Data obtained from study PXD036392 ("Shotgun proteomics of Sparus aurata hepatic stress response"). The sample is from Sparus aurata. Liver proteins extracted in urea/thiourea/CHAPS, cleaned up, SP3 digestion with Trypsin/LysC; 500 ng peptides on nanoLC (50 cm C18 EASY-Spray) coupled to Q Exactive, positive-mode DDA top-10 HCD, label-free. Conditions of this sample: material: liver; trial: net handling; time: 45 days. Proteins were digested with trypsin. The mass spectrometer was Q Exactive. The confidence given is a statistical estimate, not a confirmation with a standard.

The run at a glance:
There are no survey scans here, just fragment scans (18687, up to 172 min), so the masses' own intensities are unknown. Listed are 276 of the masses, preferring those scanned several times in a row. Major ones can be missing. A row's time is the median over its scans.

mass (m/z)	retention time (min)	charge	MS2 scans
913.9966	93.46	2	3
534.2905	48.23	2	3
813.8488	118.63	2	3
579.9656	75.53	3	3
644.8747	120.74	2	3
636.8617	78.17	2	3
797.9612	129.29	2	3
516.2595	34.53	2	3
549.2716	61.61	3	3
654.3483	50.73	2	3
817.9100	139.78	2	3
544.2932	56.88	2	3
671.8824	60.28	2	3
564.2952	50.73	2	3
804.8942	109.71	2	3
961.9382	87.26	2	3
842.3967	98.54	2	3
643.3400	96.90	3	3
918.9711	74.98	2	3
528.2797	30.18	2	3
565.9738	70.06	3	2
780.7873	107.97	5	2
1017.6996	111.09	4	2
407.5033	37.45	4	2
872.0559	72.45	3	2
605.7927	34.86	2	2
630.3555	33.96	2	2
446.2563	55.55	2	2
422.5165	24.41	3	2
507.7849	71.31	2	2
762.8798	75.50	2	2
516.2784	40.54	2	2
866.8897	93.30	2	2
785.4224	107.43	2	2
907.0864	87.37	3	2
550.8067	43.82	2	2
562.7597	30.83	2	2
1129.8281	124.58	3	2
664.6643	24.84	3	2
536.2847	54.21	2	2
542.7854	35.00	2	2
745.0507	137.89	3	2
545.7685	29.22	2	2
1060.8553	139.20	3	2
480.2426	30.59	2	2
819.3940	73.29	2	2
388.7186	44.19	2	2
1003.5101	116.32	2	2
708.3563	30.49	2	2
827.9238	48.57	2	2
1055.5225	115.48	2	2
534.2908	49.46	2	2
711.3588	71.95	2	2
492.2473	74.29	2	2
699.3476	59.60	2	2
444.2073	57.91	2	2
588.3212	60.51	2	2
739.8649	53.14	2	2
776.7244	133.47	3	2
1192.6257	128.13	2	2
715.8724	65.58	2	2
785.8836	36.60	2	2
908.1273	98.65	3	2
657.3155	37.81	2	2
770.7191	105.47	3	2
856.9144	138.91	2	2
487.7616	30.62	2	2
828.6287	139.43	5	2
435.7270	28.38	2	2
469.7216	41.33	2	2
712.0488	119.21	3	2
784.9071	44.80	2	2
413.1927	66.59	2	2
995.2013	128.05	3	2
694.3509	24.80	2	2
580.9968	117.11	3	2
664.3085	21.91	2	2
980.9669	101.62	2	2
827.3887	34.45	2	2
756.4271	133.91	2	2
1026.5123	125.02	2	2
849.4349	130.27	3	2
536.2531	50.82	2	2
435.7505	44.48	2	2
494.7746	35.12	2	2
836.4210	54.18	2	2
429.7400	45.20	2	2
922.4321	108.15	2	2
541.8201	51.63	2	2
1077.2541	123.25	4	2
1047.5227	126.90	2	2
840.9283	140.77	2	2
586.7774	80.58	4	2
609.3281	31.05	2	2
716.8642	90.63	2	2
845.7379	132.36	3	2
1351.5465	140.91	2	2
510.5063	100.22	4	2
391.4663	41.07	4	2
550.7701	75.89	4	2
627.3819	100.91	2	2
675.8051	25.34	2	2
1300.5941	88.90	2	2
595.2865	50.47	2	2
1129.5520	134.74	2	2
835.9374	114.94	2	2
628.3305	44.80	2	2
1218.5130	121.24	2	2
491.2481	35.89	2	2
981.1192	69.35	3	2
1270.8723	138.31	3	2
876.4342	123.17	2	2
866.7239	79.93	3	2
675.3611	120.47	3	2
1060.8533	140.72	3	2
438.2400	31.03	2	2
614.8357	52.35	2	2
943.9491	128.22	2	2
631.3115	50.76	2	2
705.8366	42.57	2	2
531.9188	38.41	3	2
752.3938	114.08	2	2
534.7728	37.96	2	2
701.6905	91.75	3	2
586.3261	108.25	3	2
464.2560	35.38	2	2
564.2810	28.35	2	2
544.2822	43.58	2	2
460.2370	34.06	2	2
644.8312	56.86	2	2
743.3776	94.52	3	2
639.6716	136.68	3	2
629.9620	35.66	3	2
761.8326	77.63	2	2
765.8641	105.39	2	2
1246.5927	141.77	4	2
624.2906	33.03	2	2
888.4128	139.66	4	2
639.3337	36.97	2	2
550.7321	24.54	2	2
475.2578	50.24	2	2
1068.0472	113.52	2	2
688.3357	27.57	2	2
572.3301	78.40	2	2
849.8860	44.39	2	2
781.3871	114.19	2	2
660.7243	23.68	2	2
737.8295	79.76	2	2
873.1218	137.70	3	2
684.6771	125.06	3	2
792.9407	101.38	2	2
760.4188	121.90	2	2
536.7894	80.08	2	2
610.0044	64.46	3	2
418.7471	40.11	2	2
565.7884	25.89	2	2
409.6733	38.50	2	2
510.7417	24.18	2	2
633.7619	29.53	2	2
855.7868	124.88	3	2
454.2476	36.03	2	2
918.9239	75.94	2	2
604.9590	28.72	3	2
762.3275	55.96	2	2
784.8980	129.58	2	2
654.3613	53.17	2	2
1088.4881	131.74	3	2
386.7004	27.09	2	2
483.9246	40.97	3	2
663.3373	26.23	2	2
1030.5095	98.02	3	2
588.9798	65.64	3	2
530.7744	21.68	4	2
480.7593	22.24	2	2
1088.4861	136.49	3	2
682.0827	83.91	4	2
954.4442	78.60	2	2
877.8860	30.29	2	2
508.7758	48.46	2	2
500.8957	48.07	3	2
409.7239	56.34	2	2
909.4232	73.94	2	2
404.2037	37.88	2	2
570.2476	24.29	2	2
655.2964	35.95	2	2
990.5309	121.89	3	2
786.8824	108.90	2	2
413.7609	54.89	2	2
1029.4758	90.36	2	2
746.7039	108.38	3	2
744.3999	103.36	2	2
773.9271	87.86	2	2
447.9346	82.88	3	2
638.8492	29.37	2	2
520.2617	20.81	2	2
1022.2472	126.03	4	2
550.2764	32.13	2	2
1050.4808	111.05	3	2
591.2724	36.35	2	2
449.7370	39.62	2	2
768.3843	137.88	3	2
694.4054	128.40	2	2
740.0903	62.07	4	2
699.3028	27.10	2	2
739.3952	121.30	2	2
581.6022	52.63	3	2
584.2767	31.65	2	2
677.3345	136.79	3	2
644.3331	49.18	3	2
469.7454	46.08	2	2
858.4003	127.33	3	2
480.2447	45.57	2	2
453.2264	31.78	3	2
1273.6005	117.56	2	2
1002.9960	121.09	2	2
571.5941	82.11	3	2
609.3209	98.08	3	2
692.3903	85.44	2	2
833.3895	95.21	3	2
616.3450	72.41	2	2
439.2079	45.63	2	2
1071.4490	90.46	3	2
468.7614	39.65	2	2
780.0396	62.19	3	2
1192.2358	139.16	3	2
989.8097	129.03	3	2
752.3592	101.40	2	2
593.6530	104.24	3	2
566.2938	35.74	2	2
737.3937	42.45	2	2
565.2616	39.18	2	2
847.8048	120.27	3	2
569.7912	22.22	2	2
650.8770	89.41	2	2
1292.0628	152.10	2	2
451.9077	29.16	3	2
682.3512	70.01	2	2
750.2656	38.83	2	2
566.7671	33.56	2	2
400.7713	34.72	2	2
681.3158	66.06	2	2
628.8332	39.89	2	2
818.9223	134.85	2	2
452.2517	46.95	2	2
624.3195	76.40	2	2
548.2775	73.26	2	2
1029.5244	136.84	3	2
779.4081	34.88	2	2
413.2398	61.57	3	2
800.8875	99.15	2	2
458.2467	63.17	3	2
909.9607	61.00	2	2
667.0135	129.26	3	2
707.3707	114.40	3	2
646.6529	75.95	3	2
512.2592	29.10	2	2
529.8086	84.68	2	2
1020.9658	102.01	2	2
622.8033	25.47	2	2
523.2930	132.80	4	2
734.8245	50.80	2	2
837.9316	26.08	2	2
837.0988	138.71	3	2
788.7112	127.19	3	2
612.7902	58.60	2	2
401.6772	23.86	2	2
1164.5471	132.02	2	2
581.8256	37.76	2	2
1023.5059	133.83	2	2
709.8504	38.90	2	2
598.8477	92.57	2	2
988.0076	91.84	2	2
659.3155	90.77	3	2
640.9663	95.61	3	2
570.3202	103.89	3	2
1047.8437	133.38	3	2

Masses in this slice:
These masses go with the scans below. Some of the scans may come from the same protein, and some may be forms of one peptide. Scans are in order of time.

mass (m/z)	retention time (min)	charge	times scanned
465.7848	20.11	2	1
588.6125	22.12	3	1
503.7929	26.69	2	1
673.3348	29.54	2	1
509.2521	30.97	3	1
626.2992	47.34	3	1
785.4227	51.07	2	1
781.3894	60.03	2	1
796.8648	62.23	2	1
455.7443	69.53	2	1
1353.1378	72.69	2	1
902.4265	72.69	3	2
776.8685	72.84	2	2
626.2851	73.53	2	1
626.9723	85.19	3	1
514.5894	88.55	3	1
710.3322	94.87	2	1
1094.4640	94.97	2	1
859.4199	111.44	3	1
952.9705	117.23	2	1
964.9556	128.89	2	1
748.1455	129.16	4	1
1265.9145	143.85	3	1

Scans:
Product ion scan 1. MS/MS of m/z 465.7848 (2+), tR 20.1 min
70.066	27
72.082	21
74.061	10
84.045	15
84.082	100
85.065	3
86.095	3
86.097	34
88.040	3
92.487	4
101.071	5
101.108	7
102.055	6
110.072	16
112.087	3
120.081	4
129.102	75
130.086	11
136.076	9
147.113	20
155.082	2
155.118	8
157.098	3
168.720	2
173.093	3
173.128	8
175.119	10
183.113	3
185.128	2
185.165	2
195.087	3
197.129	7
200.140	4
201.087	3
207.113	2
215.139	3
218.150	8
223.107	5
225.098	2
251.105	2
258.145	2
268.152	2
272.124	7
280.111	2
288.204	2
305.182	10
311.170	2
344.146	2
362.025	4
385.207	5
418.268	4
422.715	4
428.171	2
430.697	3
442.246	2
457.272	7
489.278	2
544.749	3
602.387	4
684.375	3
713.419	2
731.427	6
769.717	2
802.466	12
Candidates:
#1 KAEAIISAK [99%]
From: Aspartate aminotransferase (GOT2, A0A671UCE4)
Ions assigned: 147.113 -> y1, 218.150 -> y2, 305.182 -> y3, 418.268 -> y4, 602.387 -> y6, 731.427 -> y7, 802.466 -> y8, 200.140 -> b2, 713.419 -> b7, 129.102 -> y1-H2O, 130.086 -> y1-NH3, 183.113 -> b2-NH3, 311.170 -> b3-H2O, 101.108 -> a1, 457.272 -> prec-NH3 2+, 272.124 -> internal AEA, 385.207 -> internal AEAI, 84.045 -> Imm-E-H2O, 84.082 -> Imm-K-NH3, 86.097 -> Imm-L/I, 102.055 -> Imm-E

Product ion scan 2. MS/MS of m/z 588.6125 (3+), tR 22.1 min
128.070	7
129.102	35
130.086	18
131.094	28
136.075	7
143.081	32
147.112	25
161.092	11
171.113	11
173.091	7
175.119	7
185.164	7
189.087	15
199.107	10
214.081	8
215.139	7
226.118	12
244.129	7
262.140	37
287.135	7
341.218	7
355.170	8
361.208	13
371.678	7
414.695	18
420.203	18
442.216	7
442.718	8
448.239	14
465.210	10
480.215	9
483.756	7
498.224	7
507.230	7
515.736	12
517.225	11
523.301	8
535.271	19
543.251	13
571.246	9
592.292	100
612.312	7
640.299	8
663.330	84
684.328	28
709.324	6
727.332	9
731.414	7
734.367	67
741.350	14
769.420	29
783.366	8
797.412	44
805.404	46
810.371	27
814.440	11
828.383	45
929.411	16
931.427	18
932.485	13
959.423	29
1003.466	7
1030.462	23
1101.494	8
Candidates:
#1 TPQREESMAAAGSSVDK [99%]
From: Protein odr-4 homolog (ODR4, A0A671UUH3)
Ions assigned: 147.112 -> y1, 262.140 -> y2, 361.208 -> y3, 448.239 -> y4, 535.271 -> y5, 592.292 -> y6, 663.330 -> y7, 734.367 -> y8, 805.404 -> y9, 783.366 -> y15 2+, 199.107 -> b2, 612.312 -> b5, 741.350 -> b6, 828.383 -> b7, 414.695 -> b7 2+, 959.423 -> b8, 480.215 -> b8 2+, 1030.462 -> b9, 515.736 -> b9 2+, 1101.494 -> b10, 129.102 -> y1-H2O, 130.086 -> y1-NH3, 244.129 -> y2-H2O, 810.371 -> b7-H2O, 171.113 -> a2, 931.427 -> a8, 143.081 -> internal AA, 226.118 -> internal PQ, 287.135 -> internal AAGS, 543.251 -> internal QREE, 727.332 -> internal PQREES

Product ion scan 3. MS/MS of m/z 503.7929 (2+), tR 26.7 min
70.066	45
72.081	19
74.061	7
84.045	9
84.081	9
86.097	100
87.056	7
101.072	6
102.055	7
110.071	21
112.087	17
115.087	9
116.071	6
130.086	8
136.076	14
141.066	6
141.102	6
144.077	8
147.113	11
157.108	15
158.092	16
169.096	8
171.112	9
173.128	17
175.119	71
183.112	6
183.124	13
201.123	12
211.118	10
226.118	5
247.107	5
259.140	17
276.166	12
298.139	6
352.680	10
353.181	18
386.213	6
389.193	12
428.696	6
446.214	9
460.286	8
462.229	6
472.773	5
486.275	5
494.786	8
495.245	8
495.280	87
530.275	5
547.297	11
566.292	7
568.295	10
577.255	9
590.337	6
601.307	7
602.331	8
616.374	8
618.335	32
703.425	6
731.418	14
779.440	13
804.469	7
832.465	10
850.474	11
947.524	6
Candidates:
#1 RAYGVALTR [99%]
From: Transketolase (TKTL2, A0A671UQV0)
Ions assigned: 175.119 -> y1, 276.166 -> y2, 460.286 -> y4, 616.374 -> y6, 779.440 -> y7, 850.474 -> y8, 547.297 -> b5, 618.335 -> b6, 731.418 -> b7, 832.465 -> b8, 157.108 -> y1-H2O, 158.092 -> y1-NH3, 259.140 -> y2-NH3, 211.118 -> b2-NH3, 530.275 -> b5-NH3, 601.307 -> b6-NH3, 590.337 -> a6, 703.425 -> a7, 804.469 -> a8, 494.786 -> prec-H2O 2+, 495.280 -> prec-NH3 2+, 171.112 -> internal VA, 72.081 -> Imm-V, 74.061 -> Imm-T, 86.097 -> Imm-L/I, 112.087 -> Imm-R-NH3, 136.076 -> Imm-Y

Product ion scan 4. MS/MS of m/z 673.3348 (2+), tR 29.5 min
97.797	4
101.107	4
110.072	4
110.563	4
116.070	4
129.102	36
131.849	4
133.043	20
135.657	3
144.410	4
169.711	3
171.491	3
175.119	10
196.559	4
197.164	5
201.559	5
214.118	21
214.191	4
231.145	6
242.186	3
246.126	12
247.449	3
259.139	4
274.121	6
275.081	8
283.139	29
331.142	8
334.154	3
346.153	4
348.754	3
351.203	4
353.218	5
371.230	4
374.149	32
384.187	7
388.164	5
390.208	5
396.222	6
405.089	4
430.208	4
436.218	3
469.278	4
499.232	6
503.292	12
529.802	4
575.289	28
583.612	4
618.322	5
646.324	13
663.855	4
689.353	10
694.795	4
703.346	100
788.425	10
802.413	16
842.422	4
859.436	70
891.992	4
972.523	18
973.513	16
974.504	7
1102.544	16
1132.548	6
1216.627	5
Candidates:
#1 VNC(cam)IGVGAGGANTR [99%]
From: Collagen type VI alpha 3 chain (COL6A3, A0A671VCD1)
Ions assigned: 175.119 -> y1, 390.208 -> y3, 575.289 -> y6, 646.324 -> y7, 703.346 -> y8, 802.413 -> y9, 859.436 -> y10, 972.523 -> y11, 1132.548 -> y12, 214.118 -> b2, 374.149 -> b3, 259.139 -> y2-NH3, 346.153 -> a3, 246.126 -> internal C(cam)I-CO, 274.121 -> internal C(cam)I, 275.081 -> internal NC(cam), 331.142 -> internal C(cam)IG, 388.164 -> internal NC(cam)I, 430.208 -> internal C(cam)IGV, 133.043 -> Imm-C(cam)
Likely also present: KLEGQVADLQSR, 2+, precursor 672.37. Ions: 242.186 -> b2, 371.230 -> b3, 503.292 -> y4, 618.322 -> y5, 689.353 -> y6, 788.425 -> y7, 1102.544 -> y10

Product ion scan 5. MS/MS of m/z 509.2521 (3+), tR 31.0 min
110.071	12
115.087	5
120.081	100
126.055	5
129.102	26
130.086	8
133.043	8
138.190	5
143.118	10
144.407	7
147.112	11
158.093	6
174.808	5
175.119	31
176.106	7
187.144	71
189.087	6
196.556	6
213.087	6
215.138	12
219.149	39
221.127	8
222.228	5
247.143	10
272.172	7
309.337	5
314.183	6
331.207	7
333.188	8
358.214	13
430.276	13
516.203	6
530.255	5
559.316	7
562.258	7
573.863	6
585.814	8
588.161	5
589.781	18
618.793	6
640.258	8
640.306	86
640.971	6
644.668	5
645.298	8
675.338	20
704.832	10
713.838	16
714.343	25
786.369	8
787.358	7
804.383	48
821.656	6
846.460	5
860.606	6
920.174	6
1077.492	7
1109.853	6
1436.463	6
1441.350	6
Candidates:
#1 VFTSC(cam)TDREVGVR [99%]
From: Protein phosphatase 1 regulatory subunit 3G (PPP1R3G, A0A671WQ35)
Ions assigned: 175.119 -> y1, 331.207 -> y3, 430.276 -> y4, 559.316 -> y5, 358.214 -> y6 2+, 589.781 -> y10 2+, 640.306 -> y11 2+, 713.838 -> y12 2+, 247.143 -> b2, 158.093 -> y1-NH3, 314.183 -> y3-NH3, 704.832 -> y12-H2O 2+, 219.149 -> a2, 189.087 -> internal TS, 120.081 -> Imm-F, 133.043 -> Imm-C(cam), 714.343 -> y12 2+ isotope

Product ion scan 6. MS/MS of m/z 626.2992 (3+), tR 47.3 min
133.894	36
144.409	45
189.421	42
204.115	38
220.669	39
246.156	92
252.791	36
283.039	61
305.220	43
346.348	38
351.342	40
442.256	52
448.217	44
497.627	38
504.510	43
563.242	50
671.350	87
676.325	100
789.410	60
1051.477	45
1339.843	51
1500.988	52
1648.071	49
Candidates:
#1 AGRTEGVC(cam)EQLIDSDAR [90%]
From: Annexin (ANXA1, A0A671W6F6)
Ions assigned: 246.156 -> y2, 448.217 -> y4, 563.242 -> y5, 676.325 -> y6, 789.410 -> y7, 671.350 -> b7

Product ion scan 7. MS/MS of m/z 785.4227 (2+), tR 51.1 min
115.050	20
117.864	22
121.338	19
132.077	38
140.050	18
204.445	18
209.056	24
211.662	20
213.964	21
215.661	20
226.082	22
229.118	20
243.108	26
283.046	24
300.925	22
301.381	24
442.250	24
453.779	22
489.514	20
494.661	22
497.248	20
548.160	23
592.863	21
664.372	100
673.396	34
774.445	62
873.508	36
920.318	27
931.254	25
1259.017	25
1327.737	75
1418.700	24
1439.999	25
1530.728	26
Candidates:
#1 NQPGGGSVVTTQVIRG [90%]
From: Plac8 onzin related protein 1 (A0A671W3Y9)
Ions assigned: 673.396 -> y6, 774.445 -> y7, 873.508 -> y8, 1327.737 -> y14, 664.372 -> y14 2+, 243.108 -> b2, 226.082 -> b2-NH3

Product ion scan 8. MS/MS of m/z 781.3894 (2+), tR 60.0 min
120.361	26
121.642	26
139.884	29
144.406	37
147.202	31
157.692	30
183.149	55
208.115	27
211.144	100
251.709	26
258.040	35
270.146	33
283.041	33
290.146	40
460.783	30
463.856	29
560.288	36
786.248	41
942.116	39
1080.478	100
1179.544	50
Candidates:
#1 TAPLVGSTELSTDDR [90%]
From: SEC24 homolog D, COPII coat complex component (SEC24D, A0A671YUA6)
Ions assigned: 290.146 -> y2, 1080.478 -> y10, 1179.544 -> y11, 270.146 -> b3

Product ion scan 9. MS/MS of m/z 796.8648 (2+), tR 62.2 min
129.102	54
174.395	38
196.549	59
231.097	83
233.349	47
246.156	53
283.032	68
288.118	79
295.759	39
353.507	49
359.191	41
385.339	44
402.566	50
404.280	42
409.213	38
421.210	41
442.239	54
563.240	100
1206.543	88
Candidates:
#1 TEGVC(cam)EQLIDSDAR [90%]
From: Annexin (ANXA1, A0A671W6F6)
Ions assigned: 246.156 -> y2, 563.240 -> y5, 1206.543 -> y10, 231.097 -> b2, 288.118 -> b3

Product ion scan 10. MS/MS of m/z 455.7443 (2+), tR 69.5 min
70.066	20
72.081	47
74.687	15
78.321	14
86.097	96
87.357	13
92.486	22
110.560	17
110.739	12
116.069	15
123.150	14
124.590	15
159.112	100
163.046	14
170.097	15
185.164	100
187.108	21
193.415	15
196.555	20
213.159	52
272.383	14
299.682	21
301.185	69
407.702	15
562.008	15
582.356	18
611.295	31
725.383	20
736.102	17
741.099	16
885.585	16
Candidates:
#1 IVSC(cam)YLR [75%]
From: Inositol-pentakisphosphate 2-kinase (IPPK, A0A671XZV4), if the peptide is right
Ions assigned: 611.295 -> y4, 213.159 -> b2, 185.164 -> a2, 72.081 -> Imm-V, 86.097 -> Imm-L/I

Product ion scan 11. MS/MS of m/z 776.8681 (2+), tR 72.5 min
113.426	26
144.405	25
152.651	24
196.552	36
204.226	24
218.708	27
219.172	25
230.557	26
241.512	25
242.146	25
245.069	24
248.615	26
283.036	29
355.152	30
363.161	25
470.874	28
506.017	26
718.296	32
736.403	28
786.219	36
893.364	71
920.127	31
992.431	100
Candidates:
#1 VGGFTVVC(cam)GDVDEAK [60%]
From: Aspartate aminotransferase (GOT2, A0A671UCE4), if the peptide is right
Ions assigned: 893.364 -> y8, 992.431 -> b10

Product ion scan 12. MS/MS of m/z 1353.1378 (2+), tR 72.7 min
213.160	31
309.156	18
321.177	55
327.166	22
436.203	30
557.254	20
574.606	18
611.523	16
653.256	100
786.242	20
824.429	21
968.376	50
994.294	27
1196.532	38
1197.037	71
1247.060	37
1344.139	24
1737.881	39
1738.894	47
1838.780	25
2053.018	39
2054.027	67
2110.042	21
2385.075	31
Candidates:
#1 VLTPTQVQNRPTC(cam)IEWEGC(cam)DSSK [90%]
From: Phosphatidylethanolamine binding protein 1 (pebp1, A0A671XG20)
Ions assigned: 321.177 -> y3, 436.203 -> y4, 653.256 -> y6, 968.376 -> y8, 1838.780 -> y15, 1196.532 -> y20 2+, 1247.060 -> y21 2+, 213.160 -> b2, 1737.881 -> b15, 2053.018 -> b17, 2110.042 -> b18, 2385.075 -> b20, 1344.139 -> prec-H2O 2+, 309.156 -> internal PTQ-H2O, 327.166 -> internal PTQ, 1197.037 -> y20 2+ isotope, 1738.894 -> b15 isotope, 2054.027 -> b17 isotope

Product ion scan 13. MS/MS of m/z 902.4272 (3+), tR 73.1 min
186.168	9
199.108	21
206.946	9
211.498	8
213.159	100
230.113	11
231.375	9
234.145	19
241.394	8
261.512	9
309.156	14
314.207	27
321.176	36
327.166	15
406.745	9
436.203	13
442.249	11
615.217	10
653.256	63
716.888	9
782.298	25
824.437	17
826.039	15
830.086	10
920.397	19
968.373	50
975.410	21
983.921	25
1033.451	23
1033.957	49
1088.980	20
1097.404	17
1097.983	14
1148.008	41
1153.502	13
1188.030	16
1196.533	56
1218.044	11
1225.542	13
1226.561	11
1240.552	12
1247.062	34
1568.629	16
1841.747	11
The same neutral mass as scan 12, at another charge and at about the same time. The peaks in common include scan 12's b2, y3, y4, y6, y8, y20 2+ and y21 2+.
Candidates:
#1 VLTPTQVQNRPTC(cam)IEWEGC(cam)DSSK [99%]
From: Phosphatidylethanolamine binding protein 1 (pebp1, A0A671XG20)
Ions assigned: 234.145 -> y2, 321.176 -> y3, 436.203 -> y4, 653.256 -> y6, 782.298 -> y7, 968.373 -> y8, 1568.629 -> y13, 983.921 -> y16 2+, 1033.451 -> y17 2+, 1148.008 -> y19 2+, 1196.533 -> y20 2+, 1247.062 -> y21 2+, 213.159 -> b2, 314.207 -> b3, 975.410 -> y16-NH3 2+, 1088.980 -> y18-NH3 2+, 1188.030 -> y20-NH3 2+, 199.108 -> internal TP, 230.113 -> internal TQ, 309.156 -> internal PTQ-H2O, 327.166 -> internal PTQ, 1033.957 -> y17 2+ isotope

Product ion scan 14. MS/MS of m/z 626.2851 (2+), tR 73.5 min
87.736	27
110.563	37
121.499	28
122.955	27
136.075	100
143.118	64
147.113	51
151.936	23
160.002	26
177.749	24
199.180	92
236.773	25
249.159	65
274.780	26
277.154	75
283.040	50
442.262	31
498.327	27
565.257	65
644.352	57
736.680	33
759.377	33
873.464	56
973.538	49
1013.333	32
Candidates: none found

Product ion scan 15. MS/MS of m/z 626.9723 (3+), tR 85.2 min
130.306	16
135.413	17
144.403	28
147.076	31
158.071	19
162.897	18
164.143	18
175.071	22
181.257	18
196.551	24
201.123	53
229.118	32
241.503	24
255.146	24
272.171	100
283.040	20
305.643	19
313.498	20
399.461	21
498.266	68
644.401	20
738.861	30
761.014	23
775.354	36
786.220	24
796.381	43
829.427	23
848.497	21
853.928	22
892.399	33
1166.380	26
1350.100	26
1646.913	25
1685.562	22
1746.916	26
Candidates:
#1 SSLDTDRLVSC(cam)FPEPR [90%]
From: Protein phosphatase 1 regulatory subunit 3G (PPP1R3G, A0A671WQ35)
Ions assigned: 272.171 -> y2, 498.266 -> y4, 892.399 -> y7, 738.861 -> y12 2+, 796.381 -> y13 2+, 175.071 -> b2, 775.354 -> b7, 255.146 -> y2-NH3, 147.076 -> a2

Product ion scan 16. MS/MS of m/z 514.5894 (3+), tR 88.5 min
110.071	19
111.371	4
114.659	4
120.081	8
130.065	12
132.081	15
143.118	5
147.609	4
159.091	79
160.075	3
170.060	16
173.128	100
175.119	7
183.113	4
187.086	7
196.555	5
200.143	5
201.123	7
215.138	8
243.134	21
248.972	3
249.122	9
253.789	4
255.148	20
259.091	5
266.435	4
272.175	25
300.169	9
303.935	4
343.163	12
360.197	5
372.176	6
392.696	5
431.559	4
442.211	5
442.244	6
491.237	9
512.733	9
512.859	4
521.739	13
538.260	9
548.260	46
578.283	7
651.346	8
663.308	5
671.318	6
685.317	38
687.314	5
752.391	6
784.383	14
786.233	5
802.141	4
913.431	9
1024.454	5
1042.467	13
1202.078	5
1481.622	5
Candidates:
#1 SLWLEEVHGMANR [99%]
From: Aspartate aminotransferase (GOT2, A0A671UCE4)
Ions assigned: 175.119 -> y1, 360.197 -> y3, 491.237 -> y4, 548.260 -> y5, 685.317 -> y6, 343.163 -> y6 2+, 784.383 -> y7, 392.696 -> y7 2+, 913.431 -> y8, 1042.467 -> y9, 521.739 -> y9 2+, 578.283 -> y10 2+, 671.318 -> y11 2+, 201.123 -> b2, 1024.454 -> y9-H2O, 512.733 -> y9-H2O 2+, 183.113 -> b2-H2O, 173.128 -> a2, 215.138 -> internal LE-CO, 243.134 -> internal LE, 259.091 -> internal EE, 272.175 -> internal LW-CO, 300.169 -> internal LW, 372.176 -> internal LEE, 110.071 -> Imm-H, 159.091 -> Imm-W

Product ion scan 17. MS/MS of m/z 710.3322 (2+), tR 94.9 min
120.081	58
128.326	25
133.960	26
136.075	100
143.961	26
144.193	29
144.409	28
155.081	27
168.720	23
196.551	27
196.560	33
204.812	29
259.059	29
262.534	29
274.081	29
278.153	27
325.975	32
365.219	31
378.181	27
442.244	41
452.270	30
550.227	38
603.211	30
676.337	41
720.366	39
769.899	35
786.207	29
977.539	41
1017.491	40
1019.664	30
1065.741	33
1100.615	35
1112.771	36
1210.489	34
Candidates:
#1 (pyro)-QQYPGLSIGDC(cam)AK [90%]
From: High mobility group protein B2 (hmgb2b, A0A671UKL0)
Ions assigned: 378.181 -> y3, 550.227 -> y5, 1017.491 -> y10, 136.075 -> Imm-Y

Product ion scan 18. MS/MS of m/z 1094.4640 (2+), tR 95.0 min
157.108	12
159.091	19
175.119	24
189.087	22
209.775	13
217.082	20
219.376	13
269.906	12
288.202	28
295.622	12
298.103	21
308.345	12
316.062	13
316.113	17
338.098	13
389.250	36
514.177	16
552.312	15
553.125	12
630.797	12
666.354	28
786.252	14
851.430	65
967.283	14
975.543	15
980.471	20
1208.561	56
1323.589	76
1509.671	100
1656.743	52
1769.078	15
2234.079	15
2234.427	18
Candidates:
#1 SEEGEFWDNNEGQNYTLR [99%]
From: Protein phosphatase 1 regulatory subunit 3G (PPP1R3G, A0A671WQ35)
Ions assigned: 175.119 -> y1, 288.202 -> y2, 389.250 -> y3, 552.312 -> y4, 666.354 -> y5, 851.430 -> y7, 980.471 -> y8, 1208.561 -> y10, 1323.589 -> y11, 1509.671 -> y12, 1656.743 -> y13, 217.082 -> b2, 157.108 -> y1-H2O, 514.177 -> b5-H2O, 189.087 -> a2, 298.103 -> internal EEG-H2O, 316.113 -> internal EEG, 159.091 -> Imm-W

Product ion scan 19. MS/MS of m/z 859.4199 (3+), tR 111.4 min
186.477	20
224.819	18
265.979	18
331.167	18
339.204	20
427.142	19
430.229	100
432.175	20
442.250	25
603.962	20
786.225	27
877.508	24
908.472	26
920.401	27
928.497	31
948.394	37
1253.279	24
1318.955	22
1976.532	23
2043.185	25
Candidates:
#1 GRGDWTMGSPGPLQEVTYTIPADK [60%]
From: Far upstream element-binding protein 3-like (LOC115581238, A0A671TP45), if the peptide is right
Ions assigned: 430.229 -> y4, 908.472 -> y8, 948.394 -> b9, 920.401 -> a9, 339.204 -> internal PLQ

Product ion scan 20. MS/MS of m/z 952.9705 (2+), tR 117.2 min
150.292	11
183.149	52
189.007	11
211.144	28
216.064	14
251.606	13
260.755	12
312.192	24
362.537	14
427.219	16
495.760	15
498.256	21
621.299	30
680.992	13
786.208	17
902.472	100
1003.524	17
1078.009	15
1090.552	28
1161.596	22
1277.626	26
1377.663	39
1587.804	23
Candidates:
#1 MSVPITDASTPALPDFSR [90%]
From: 26S proteasome non-ATPase regulatory subunit 4 (PSMD4, A0A2R2YUM6)
Ions assigned: 621.299 -> y5, 902.472 -> y8, 1003.524 -> y9, 1090.552 -> y10, 1161.596 -> y11, 1377.663 -> y13, 1587.804 -> y15, 183.149 -> internal PI-CO, 211.144 -> internal PI, 312.192 -> internal PIT, 427.219 -> internal PITD, 498.256 -> internal PITDA

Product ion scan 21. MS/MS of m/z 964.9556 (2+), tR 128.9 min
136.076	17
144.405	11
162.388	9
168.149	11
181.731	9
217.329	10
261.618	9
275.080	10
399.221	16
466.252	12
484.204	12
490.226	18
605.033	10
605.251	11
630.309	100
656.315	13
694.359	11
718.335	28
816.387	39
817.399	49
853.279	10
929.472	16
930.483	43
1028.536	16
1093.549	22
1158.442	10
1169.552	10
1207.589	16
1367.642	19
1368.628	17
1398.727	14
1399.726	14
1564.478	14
Candidates:
#1 IGLDYC(cam)NYLVLDEADR [99%]
From: RNA helicase (LOC115587515, A0A671TVN7)
Ions assigned: 490.226 -> y4, 605.251 -> y5, 718.335 -> y6, 817.399 -> y7, 930.483 -> y8, 1093.549 -> y9, 1207.589 -> y10, 1367.642 -> y11, 399.221 -> b4, 136.076 -> Imm-Y

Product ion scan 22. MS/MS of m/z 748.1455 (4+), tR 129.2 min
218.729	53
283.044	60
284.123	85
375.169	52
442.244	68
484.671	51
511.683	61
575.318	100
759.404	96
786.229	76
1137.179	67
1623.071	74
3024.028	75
Candidates:
#1 TLC(cam)PELPKDDAAPADLSPILLPSPPAYK [60%]
From: Transketolase (TKTL2, A0A671UQV0), if the peptide is right
Ions assigned: 575.318 -> y5, 759.404 -> y7, 375.169 -> b3, 284.123 -> internal PAD

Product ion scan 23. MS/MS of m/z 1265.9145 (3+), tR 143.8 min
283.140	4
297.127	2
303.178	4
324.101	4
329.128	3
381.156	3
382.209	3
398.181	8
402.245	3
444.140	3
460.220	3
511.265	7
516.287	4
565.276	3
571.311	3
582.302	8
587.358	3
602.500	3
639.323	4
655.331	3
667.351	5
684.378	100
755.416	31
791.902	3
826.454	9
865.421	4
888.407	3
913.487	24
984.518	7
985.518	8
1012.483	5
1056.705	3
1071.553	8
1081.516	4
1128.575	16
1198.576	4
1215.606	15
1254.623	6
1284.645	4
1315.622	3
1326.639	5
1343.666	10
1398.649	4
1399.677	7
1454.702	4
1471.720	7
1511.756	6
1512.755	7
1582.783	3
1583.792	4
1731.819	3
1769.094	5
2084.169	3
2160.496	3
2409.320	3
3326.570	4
Candidates:
#1 NPWLAGPEFSLADIAC(cam)YC(cam)C(cam)VQQSGSASAAPANVQR [99%]
From: Aminoacyl tRNA synthetase complex interacting multifunctional protein 2 (AIMP2, A0A671XE01)
Ions assigned: 303.178 -> y2, 402.245 -> y3, 516.287 -> y4, 684.378 -> y6, 755.416 -> y7, 826.454 -> y8, 913.487 -> y9, 984.518 -> y10, 1071.553 -> y11, 1128.575 -> y12, 1215.606 -> y13, 1343.666 -> y14, 1471.720 -> y15, 398.181 -> b3, 511.265 -> b4, 582.302 -> b5, 639.323 -> b6, 865.421 -> b8, 1012.483 -> b9, 1511.756 -> b14, 1582.783 -> b15, 667.351 -> y6-NH3, 1198.576 -> y13-NH3, 1326.639 -> y14-NH3, 1454.702 -> y15-NH3, 381.156 -> b3-NH3, 565.276 -> b5-NH3, 1081.516 -> b10-H2O, 283.140 -> internal PAN, 324.101 -> internal C(cam)Y, 382.209 -> internal PANV, 985.518 -> y10 isotope, 1512.755 -> b14 isotope, 1583.792 -> b15 isotope

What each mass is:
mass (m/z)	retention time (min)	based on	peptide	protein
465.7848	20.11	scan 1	KAEAIISAK	GOT2
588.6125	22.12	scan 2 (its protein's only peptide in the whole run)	TPQREESMAAAGSSVDK	ODR4 (rests on one peptide)
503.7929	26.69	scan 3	RAYGVALTR	TKTL2
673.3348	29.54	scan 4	VNC(cam)IGVGAGGANTR	COL6A3
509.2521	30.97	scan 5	VFTSC(cam)TDREVGVR	PPP1R3G
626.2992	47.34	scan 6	AGRTEGVC(cam)EQLIDSDAR	ANXA1
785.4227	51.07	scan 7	NQPGGGSVVTTQVIRG	Plac8 onzin related protein 1 (A0A671W3Y9)
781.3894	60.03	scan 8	TAPLVGSTELSTDDR	SEC24D
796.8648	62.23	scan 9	TEGVC(cam)EQLIDSDAR	ANXA1
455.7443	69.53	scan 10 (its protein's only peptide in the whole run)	IVSC(cam)YLR (uncertain)	IPPK, if the peptide is right (rests on one peptide)
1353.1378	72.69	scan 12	VLTPTQVQNRPTC(cam)IEWEGC(cam)DSSK	pebp1
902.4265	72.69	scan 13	VLTPTQVQNRPTC(cam)IEWEGC(cam)DSSK	pebp1
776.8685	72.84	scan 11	VGGFTVVC(cam)GDVDEAK (uncertain)	GOT2, if the peptide is right
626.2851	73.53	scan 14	not assigned	-
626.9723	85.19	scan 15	SSLDTDRLVSC(cam)FPEPR	PPP1R3G
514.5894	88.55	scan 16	SLWLEEVHGMANR	GOT2
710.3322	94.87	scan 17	(pyro)-QQYPGLSIGDC(cam)AK	hmgb2b
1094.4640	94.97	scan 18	SEEGEFWDNNEGQNYTLR	PPP1R3G
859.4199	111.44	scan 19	GRGDWTMGSPGPLQEVTYTIPADK (uncertain)	Far upstream element-binding protein 3-like (A0A671TP45), if the peptide is right
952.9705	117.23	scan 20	MSVPITDASTPALPDFSR	PSMD4
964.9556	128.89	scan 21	IGLDYC(cam)NYLVLDEADR	RNA helicase (A0A671TVN7)
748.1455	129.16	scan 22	TLC(cam)PELPKDDAAPADLSPILLPSPPAYK (uncertain)	TKTL2, if the peptide is right
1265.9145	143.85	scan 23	NPWLAGPEFSLADIAC(cam)YC(cam)C(cam)VQQSGSASAAPANVQR	AIMP2

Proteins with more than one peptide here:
- Scans 1 and 16: 2 peptides of Aspartate aminotransferase (GOT2, A0A671UCE4). These scans cover residues 80-88 and 336-348 of its 428 residues. Scan 11 may belong here too.
- Scans 5, 15 and 18: 3 peptides of Protein phosphatase 1 regulatory subunit 3G (PPP1R3G, A0A671WQ35). These scans cover residues 106-121, 150-162 and 215-232 of its 250 residues.
- Scans 6 and 9: 2 peptides of Annexin (ANXA1, A0A671W6F6). These scans cover residues 212-228 of its 370 residues.